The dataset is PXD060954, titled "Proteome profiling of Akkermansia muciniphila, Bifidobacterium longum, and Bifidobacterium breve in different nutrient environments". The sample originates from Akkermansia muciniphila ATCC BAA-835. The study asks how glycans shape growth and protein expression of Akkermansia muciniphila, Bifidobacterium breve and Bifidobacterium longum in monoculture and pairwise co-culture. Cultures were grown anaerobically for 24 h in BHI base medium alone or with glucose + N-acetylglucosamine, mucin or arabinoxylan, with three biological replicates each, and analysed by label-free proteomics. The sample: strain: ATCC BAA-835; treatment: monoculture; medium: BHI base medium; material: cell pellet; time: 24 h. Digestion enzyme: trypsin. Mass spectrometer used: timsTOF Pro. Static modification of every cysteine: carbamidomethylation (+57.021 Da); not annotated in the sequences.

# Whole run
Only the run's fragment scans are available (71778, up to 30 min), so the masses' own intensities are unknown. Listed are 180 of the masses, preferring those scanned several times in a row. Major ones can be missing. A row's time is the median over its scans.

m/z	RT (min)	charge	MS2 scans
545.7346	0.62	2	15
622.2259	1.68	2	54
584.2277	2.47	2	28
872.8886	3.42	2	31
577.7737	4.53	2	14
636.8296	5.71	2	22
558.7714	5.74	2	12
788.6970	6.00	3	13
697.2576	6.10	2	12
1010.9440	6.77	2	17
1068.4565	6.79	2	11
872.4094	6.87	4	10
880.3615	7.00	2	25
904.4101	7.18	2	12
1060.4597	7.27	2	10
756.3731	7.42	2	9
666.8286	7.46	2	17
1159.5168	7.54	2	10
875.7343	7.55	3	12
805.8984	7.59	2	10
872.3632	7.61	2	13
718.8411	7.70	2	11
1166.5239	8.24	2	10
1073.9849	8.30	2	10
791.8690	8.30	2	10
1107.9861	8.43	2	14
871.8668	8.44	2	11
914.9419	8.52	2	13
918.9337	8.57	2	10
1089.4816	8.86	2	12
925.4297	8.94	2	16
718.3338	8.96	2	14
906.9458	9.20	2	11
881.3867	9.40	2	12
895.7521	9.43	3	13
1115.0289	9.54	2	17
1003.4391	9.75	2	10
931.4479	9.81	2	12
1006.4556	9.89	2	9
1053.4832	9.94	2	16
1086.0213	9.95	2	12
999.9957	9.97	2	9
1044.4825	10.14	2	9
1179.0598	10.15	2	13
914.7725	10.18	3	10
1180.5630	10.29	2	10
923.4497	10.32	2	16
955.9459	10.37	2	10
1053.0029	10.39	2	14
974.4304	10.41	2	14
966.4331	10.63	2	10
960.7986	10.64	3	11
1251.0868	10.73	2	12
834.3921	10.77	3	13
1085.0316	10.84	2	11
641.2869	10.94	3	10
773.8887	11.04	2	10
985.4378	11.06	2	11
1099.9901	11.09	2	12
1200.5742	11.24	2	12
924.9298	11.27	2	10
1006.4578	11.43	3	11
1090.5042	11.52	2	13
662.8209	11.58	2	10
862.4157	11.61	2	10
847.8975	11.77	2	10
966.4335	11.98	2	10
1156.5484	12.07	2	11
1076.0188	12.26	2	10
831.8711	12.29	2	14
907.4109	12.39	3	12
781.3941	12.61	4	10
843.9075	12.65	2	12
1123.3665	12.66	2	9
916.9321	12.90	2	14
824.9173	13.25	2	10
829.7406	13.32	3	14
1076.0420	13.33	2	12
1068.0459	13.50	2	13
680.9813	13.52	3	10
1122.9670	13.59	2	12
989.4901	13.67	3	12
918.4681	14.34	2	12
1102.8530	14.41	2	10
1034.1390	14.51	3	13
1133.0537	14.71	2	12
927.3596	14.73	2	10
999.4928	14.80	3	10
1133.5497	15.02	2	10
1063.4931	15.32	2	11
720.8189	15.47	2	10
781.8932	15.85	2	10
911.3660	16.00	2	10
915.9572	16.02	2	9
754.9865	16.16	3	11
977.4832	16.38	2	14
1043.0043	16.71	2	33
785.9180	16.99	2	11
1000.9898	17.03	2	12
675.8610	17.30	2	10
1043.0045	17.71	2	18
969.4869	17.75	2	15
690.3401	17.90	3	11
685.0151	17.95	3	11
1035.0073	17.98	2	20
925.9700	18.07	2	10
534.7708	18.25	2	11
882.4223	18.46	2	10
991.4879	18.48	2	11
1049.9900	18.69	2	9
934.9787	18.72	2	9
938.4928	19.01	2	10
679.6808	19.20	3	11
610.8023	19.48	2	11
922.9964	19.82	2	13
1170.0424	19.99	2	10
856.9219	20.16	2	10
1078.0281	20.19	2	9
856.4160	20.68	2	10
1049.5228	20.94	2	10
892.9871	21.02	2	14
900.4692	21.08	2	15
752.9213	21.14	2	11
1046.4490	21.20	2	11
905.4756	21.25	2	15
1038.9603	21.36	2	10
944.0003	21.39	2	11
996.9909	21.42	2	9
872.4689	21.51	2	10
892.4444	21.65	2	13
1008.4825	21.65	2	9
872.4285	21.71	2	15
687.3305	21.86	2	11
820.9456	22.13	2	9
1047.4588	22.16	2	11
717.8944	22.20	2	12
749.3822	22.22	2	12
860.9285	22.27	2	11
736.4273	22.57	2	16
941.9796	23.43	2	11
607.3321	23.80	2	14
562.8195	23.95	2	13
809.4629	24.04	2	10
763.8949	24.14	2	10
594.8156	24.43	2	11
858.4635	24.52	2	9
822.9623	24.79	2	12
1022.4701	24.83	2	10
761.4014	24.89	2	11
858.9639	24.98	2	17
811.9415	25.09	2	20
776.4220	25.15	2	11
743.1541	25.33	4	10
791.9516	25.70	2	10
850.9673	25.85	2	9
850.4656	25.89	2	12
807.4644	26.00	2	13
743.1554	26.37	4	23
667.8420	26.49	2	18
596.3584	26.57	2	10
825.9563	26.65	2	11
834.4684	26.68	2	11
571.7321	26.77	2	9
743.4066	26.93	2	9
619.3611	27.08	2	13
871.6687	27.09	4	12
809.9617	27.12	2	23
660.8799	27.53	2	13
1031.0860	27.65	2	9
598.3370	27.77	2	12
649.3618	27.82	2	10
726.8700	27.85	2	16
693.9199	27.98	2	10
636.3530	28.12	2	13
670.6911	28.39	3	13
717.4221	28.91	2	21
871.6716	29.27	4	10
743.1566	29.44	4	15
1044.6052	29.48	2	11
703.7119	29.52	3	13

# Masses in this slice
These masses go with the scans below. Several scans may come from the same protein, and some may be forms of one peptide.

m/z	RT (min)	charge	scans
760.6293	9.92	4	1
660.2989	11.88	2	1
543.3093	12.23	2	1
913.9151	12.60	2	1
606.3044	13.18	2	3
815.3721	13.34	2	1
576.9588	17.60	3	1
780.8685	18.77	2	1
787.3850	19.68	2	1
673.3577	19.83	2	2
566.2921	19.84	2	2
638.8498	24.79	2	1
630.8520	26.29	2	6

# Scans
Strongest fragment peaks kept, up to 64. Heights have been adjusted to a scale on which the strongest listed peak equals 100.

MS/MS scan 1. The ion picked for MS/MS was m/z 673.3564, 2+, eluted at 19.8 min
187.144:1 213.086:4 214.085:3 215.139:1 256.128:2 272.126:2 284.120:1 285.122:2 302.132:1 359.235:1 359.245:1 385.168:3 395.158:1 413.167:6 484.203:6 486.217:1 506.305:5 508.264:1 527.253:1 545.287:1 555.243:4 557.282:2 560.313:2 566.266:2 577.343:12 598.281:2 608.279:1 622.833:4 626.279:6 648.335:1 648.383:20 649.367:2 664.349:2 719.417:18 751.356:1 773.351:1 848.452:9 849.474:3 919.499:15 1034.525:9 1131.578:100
Interpreted peaks: 359.245 [y3]; 506.305 [y4]; 577.343 [y5]; 648.383 [y6]; 719.417 [y7]; 848.452 [y8]; 919.499 [y9]; 1034.525 [y10]; 1131.578 [y11]; 622.833 [y12^2]; 215.139 [b2]; 560.313 [y5-NH3]; 557.282 [y11-H2O^2]; 751.356 [b8-H2O]; 187.144 [a2]; 664.349 [precursor-H2O^2]; 213.086 [int(PD)]; 272.126 [int(AEA)]; 413.167 [int(PDAE)]; 484.203 [int(PDAEA)]; 555.243 [int(PDAEAA)]
Likeliest peptide: TLPDAEAAAFLAR, probability 99%

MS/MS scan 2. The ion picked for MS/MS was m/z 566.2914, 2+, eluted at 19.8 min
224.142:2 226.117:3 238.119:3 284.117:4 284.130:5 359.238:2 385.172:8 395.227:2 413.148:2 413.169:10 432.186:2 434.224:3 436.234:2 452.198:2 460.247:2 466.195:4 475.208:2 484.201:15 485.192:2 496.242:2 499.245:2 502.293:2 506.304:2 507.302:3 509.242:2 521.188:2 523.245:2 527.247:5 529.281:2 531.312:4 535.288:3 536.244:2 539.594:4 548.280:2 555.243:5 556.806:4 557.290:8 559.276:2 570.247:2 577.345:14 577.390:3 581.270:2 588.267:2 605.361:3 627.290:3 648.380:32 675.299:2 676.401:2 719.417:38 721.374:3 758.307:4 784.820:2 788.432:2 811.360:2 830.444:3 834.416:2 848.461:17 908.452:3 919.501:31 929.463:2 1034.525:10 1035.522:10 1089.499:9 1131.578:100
Relative to scan 1, this peptide measures about 214.13 Da lighter. The peaks in common include scan 1's y3, y4, y5, y6, y7, y8, y9 and y10.
Interpreted peaks: 359.238 [y3]; 506.304 [y4]; 577.345 [y5]; 648.380 [y6]; 719.417 [y7]; 848.461 [y8]; 919.501 [y9]; 460.247 [y9^2]; 1034.525 [y10]; 284.130 [b3]; 413.169 [b4]; 484.201 [b5]; 555.243 [b6]; 830.444 [y8-H2O]; 466.195 [b5-H2O]; 385.172 [a4]; 527.247 [a6]; 557.290 [precursor-H2O^2]; 1131.578 [precursor]; 1035.522 [y10+i]
Likeliest peptide: PDAEAAAFLAR, probability 99%

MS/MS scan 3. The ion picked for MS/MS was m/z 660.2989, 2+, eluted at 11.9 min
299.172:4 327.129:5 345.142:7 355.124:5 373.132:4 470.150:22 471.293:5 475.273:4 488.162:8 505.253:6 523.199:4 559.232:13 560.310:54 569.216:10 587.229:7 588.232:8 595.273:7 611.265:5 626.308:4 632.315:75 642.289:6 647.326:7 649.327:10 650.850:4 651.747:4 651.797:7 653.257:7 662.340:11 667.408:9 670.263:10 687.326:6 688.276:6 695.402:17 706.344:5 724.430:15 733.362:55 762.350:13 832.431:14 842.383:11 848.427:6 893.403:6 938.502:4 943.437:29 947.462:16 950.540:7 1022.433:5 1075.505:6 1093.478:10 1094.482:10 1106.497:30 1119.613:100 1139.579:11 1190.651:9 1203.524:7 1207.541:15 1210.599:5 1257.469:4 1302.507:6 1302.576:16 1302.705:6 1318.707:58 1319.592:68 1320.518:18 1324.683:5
Interpreted peaks: 632.315 [y5]; 733.362 [y6]; 832.431 [y7]; 947.462 [y8]; 1075.505 [y10]; 373.132 [b4]; 488.162 [b5]; 587.229 [b6]; 688.276 [b7]; 355.124 [b4-H2O]; 470.150 [b5-H2O]; 569.216 [b6-H2O]; 670.263 [b7-H2O]; 345.142 [a4]; 559.232 [a6]; 1319.592 [precursor]
Likeliest peptide: EDGADVTPCLSR, probability 90%
Probable co-eluting peptide: VQAEMDAAMQAR [z=2] - 299.172 [b3]; 505.253 [y4]; 647.326 [y6]; 762.350 [y7]; 1022.433 [y9]; 1093.478 [y10]

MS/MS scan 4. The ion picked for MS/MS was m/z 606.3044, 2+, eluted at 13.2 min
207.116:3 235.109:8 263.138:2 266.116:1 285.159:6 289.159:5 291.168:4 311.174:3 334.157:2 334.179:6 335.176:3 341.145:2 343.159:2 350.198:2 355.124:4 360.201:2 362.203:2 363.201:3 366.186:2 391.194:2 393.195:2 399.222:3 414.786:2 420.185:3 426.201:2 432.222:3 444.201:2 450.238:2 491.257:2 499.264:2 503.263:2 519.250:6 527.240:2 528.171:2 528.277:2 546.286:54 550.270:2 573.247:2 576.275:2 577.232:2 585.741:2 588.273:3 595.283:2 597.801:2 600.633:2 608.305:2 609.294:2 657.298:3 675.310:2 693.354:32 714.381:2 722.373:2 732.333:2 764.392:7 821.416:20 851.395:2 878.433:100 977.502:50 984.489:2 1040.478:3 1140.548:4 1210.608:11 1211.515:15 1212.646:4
Interpreted peaks: -
Likeliest peptide: no peptide assigned

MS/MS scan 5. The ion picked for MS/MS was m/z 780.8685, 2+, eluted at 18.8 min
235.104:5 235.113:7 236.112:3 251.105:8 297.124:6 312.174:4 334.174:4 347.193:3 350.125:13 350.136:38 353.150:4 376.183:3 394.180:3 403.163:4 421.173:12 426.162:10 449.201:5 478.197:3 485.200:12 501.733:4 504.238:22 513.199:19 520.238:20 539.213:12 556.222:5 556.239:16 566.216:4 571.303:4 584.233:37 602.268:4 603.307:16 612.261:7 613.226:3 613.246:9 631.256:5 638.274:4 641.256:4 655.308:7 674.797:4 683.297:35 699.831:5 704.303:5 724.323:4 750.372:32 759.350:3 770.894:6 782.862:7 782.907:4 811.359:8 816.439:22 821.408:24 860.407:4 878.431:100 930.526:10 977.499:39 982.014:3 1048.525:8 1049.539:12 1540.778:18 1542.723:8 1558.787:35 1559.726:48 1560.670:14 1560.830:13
Interpreted peaks: 504.238 [y4]; 603.307 [y5]; 750.372 [y6]; 821.408 [y7]; 878.431 [y8]; 977.499 [y9]; 1048.525 [y10]; 235.104 [b2]; 350.136 [b3]; 513.199 [b4]; 584.233 [b5]; 683.297 [b6]; 811.359 [b8]; 655.308 [y12-NH3^2]; 566.216 [b5-H2O]; 485.200 [a4]; 556.239 [a5]; 334.174 [int(YAV)]; 376.183 [int(FVE)]; 449.201 [int(DYAV)]
Likeliest peptide: YADYAVGAFVEEAR, probability 99%

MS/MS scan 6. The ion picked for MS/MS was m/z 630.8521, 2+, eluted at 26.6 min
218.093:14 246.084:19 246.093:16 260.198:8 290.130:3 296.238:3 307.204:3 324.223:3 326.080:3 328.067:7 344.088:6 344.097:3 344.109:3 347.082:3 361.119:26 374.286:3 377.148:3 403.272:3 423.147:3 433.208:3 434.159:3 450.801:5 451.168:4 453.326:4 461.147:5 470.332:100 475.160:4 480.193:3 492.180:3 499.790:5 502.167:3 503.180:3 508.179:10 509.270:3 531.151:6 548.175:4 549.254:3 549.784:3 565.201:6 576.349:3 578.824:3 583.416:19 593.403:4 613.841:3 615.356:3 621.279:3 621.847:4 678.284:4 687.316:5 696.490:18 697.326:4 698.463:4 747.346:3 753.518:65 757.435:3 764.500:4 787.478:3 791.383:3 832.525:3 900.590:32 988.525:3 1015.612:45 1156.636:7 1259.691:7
Interpreted peaks: 260.198 [y2]; 470.332 [y4]; 583.416 [y5]; 696.490 [y6]; 753.518 [y7]; 900.590 [y8]; 450.801 [y8^2]; 1015.612 [y9]; 246.093 [b2]; 361.119 [b3]; 508.179 [b4]; 565.201 [b5]; 678.284 [b6]; 791.383 [b7]; 499.790 [y9-NH3^2]; 344.088 [b3-NH3]; 548.175 [b5-NH3]; 218.093 [a2]; 480.193 [a4]; 621.847 [precursor-H2O^2]; 433.208 [int(DFGL)]
Likeliest peptide: NMDFGLLPLLK, probability 99%

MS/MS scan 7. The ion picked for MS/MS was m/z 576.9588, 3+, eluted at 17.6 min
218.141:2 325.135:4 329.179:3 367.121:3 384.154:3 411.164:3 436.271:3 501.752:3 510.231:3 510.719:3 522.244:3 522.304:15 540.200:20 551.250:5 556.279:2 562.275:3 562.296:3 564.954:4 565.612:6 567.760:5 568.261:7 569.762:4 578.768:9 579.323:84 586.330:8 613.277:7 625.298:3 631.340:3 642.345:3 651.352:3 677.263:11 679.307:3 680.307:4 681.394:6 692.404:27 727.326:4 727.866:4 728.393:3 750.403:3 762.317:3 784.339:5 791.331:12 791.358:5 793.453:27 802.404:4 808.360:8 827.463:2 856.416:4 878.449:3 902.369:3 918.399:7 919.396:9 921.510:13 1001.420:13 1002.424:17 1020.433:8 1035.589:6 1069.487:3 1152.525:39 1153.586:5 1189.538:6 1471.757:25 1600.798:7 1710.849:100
Interpreted peaks: 218.141 [y3^2]; 522.304 [y4]; 579.323 [y5]; 692.404 [y6]; 793.453 [y7]; 921.510 [y8]; 586.330 [y10^2]; 1471.757 [y13]; 1600.798 [y14]; 808.360 [b7]; 562.296 [y5-NH3]; 727.866 [y13-NH3^2]; 411.164 [b4-H2O]; 540.200 [b5-H2O]; 677.263 [b6-H2O]; 791.331 [b7-NH3]; 918.399 [b8-H2O]; 1020.433 [b9-NH3]; 510.231 [b9-H2O^2]; 510.719 [b9-NH3^2]
Likeliest peptide: QEGNEHLQTIGSIFR, probability 99%

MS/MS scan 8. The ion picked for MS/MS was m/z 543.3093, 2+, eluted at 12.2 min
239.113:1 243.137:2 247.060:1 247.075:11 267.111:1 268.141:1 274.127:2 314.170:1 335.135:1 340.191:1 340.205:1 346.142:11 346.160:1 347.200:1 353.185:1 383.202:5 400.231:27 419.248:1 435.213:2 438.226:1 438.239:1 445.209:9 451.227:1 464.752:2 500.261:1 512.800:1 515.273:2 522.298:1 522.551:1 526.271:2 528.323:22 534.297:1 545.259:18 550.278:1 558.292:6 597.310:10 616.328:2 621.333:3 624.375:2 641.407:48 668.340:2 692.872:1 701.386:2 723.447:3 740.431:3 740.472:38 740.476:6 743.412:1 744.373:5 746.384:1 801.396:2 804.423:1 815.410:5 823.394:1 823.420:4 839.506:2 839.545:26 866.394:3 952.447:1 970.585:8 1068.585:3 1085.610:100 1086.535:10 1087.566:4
Interpreted peaks: 400.231 [y3]; 528.323 [y4]; 641.407 [y5]; 740.476 [y6]; 839.545 [y7]; 970.585 [y8]; 247.075 [b2]; 346.142 [b3]; 445.209 [b4]; 558.292 [b5]; 383.202 [y3-NH3]; 624.375 [y5-NH3]; 723.447 [y6-NH3]; 1085.610 [precursor]
Likeliest peptide: DMVVLKPQR, probability 99%

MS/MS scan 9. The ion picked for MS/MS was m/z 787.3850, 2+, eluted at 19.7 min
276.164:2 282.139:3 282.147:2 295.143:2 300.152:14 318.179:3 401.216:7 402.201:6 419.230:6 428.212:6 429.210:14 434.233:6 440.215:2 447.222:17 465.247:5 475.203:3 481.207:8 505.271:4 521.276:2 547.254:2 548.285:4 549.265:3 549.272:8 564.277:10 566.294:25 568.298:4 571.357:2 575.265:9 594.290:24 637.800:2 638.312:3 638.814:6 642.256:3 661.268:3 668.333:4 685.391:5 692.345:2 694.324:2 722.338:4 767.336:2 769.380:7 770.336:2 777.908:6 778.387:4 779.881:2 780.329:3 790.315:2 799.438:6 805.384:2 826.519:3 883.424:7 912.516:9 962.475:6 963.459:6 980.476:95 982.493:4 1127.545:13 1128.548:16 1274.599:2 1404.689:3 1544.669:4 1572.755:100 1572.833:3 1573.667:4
Interpreted peaks: 276.164 [y2]; 434.233 [y4]; 505.271 [y5]; 668.333 [y6]; 769.380 [y7]; 883.424 [y8]; 980.476 [y9]; 1127.545 [y10]; 564.277 [y10^2]; 1274.599 [y11]; 637.800 [y11^2]; 300.152 [b3]; 447.222 [b4]; 594.290 [b5]; 805.384 [b7]; 962.475 [y9-H2O]; 963.459 [y9-NH3]; 282.147 [b3-H2O]; 429.210 [b4-H2O]; 419.230 [a4]; 566.294 [a5]; 778.387 [precursor-H2O^2]; 295.143 [int(FF)]; 318.179 [int(GIF)]; 465.247 [int(GIFF)]; 1128.548 [y10+i]
Likeliest peptide: EGIFFPNTYATGTR, probability 99%

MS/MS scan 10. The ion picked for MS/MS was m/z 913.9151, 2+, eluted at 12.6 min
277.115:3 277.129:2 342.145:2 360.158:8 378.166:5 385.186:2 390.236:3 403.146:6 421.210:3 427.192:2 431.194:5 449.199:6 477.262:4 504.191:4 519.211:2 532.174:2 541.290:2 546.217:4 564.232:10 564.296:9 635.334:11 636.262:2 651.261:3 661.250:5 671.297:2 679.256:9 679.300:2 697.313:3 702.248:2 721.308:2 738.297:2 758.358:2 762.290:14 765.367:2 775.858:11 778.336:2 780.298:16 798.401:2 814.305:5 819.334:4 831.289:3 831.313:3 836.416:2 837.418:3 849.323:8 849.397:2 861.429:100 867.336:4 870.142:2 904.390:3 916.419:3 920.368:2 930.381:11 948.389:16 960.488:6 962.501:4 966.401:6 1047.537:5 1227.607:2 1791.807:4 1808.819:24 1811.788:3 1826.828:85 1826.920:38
Interpreted peaks: 390.236 [y4]; 477.262 [y5]; 564.296 [y6]; 635.334 [y7]; 861.429 [y9]; 960.488 [y10]; 1047.537 [y11]; 775.858 [y16^2]; 849.397 [y17^2]; 277.115 [b2]; 378.166 [b3]; 449.199 [b4]; 564.232 [b5]; 679.256 [b6]; 780.298 [b7]; 867.336 [b8]; 966.401 [b9]; 360.158 [b3-H2O]; 431.194 [b4-H2O]; 546.217 [b5-H2O]; 661.250 [b6-H2O]; 762.290 [b7-H2O]; 849.323 [b8-H2O]; 948.389 [b9-H2O]; 421.210 [a4]; 651.261 [a6]; 1826.828 [precursor]; 403.146 [int(TADD)]
Likeliest peptide: EFTADDTSVPEASSGSVK, probability 99%

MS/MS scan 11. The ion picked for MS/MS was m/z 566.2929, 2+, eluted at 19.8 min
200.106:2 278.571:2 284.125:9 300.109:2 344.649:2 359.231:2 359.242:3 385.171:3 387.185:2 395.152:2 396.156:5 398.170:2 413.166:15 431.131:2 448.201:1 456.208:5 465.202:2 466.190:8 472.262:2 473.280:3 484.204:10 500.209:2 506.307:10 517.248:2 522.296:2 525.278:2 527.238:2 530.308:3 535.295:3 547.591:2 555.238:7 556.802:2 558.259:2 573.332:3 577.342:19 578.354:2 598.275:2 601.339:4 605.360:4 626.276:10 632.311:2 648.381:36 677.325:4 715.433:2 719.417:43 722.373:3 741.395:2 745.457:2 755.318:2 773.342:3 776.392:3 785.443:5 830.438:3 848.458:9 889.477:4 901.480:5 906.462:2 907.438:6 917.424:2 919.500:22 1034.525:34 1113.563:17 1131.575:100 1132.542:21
The same precursor as scan 2 and at about the same time. The peaks in common include that scan's y3, y4, y5, y6, y7, y8, y9 and y10.
Interpreted peaks: 359.242 [y3]; 506.307 [y4]; 577.342 [y5]; 648.381 [y6]; 719.417 [y7]; 848.458 [y8]; 919.500 [y9]; 1034.525 [y10]; 284.125 [b3]; 413.166 [b4]; 484.204 [b5]; 555.238 [b6]; 626.276 [b7]; 773.342 [b8]; 830.438 [y8-H2O]; 901.480 [y9-H2O]; 395.152 [b4-H2O]; 466.190 [b5-H2O]; 385.171 [a4]; 456.208 [a5]; 1131.575 [precursor]
Likeliest peptide: PDAEAAAFLAR, probability 99%

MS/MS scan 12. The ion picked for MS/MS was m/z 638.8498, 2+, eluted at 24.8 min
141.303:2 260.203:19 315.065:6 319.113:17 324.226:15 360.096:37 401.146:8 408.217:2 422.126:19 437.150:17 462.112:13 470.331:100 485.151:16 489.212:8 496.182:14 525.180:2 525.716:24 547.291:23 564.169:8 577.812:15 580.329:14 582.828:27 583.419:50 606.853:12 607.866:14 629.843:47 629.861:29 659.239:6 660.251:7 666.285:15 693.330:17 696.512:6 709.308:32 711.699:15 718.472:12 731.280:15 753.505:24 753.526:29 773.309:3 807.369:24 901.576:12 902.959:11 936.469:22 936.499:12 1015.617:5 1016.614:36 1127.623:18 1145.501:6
Against scan 6, this peptide measures about 16.00 Da heavier. Recurring here: scan 6's y4, y5, y7 and y9. Shifted by that mass: scan 6's b7 to 807.369.
Interpreted peaks: 470.331 [y4]; 583.419 [y5]; 696.512 [y6]; 753.526 [y7]; 1015.617 [y9]; 807.369 [b7]; 564.169 [b5-NH3]; 606.853 [precursor-CH4SO^2]; 629.843 [precursor-H2O^2]; 324.226 [int(LLP)]
Likeliest peptide: NM(ox)DFGLLPLLK, probability 99%

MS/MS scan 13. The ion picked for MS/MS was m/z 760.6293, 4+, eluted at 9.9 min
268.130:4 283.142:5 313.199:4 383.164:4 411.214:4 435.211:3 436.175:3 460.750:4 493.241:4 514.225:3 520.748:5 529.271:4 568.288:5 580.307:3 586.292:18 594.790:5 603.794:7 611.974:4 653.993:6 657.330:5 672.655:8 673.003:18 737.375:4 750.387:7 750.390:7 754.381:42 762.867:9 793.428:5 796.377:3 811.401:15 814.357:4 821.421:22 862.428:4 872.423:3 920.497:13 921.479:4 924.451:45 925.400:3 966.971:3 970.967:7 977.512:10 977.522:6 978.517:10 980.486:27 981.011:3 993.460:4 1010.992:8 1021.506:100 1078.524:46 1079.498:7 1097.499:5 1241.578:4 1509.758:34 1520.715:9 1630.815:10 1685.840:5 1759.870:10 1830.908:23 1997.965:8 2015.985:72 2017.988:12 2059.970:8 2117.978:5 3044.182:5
Interpreted peaks: -
Likeliest peptide: unknown

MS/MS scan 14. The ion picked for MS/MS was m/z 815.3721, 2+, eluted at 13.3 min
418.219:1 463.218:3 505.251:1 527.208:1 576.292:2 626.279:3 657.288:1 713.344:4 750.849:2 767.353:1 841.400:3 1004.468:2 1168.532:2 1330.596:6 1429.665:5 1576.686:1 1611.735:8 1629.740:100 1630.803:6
Interpreted peaks: 418.219 [y3]; 505.251 [y4]; 576.292 [y5]; 713.344 [y6]; 841.400 [y7]; 1004.468 [y8]; 1330.596 [y10]; 1429.665 [y11]; 750.849 [y12^2]; 463.218 [b4]; 626.279 [b5]; 657.288 [y10-NH3^2]; 1629.740 [precursor]
Likeliest peptide: EAVYYYQHASGWR, probability 99%

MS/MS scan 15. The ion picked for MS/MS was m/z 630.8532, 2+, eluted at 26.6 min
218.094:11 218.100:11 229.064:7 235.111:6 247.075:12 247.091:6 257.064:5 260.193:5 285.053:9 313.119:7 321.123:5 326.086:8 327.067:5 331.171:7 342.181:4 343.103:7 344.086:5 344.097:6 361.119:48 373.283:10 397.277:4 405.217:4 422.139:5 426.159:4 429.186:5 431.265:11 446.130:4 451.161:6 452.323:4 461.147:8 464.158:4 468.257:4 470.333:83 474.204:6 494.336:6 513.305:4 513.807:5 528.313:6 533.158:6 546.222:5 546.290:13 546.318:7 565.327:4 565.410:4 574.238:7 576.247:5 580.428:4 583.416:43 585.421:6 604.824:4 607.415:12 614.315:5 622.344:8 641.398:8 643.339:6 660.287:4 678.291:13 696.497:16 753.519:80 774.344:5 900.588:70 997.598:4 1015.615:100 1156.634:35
The same precursor as scan 6 and at about the same time. Shared peaks include that scan's b6, y2, y4, y5, y6, y7, y8 and y9.
Interpreted peaks: 260.193 [y2]; 373.283 [y3]; 470.333 [y4]; 583.416 [y5]; 696.497 [y6]; 753.519 [y7]; 900.588 [y8]; 1015.615 [y9]; 361.119 [b3]; 678.291 [b6]; 452.323 [y4-H2O]; 997.598 [y9-H2O]; 565.327 [y10-NH3^2]; 229.064 [b2-NH3]; 343.103 [b3-H2O]; 344.086 [b3-NH3]; 660.287 [b6-H2O]; 774.344 [b7-NH3]; 218.094 [a2]; 622.344 [precursor-NH3^2]; 247.075 [int(MD)]; 431.265 [int(FGLL)]; 451.161 [int(MDFG)]
Likeliest peptide: NMDFGLLPLLK, probability 99%

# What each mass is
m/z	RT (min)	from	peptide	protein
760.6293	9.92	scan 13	not assigned	-
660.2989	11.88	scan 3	EDGADVTPCLSR	Sulfatase (B2UR59)
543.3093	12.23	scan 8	DMVVLKPQR	Sulfatase (B2UR59)
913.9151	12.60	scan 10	EFTADDTSVPEASSGSVK	Sulfatase (B2UR59)
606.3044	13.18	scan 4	not assigned	-
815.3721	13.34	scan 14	EAVYYYQHASGWR	Sulfatase (B2UR59)
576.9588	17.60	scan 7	QEGNEHLQTIGSIFR	Sulfatase (B2UR59)
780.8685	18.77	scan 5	YADYAVGAFVEEAR	Sulfatase (B2UR59)
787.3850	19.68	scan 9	EGIFFPNTYATGTR	Sulfatase (B2UR59)
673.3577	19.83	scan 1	TLPDAEAAAFLAR	Sulfatase (B2UR59)
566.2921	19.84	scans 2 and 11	PDAEAAAFLAR	Sulfatase (B2UR59)
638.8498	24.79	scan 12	NM(ox)DFGLLPLLK	Sulfatase (B2UR59)
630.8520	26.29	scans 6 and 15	NMDFGLLPLLK	Sulfatase (B2UR59)

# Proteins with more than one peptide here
- Scans 1, 2, 3, 5, 6, 7, 8, 9, 10, 11, 12, 14 and 15: 10 peptides of Sulfatase (Amuc_1118, B2UR59). These scans cover residues 34-44, 232-262, 294-305, 309-322, 345-359, 465-478, 580-588 and 611-623 of its 628 residues.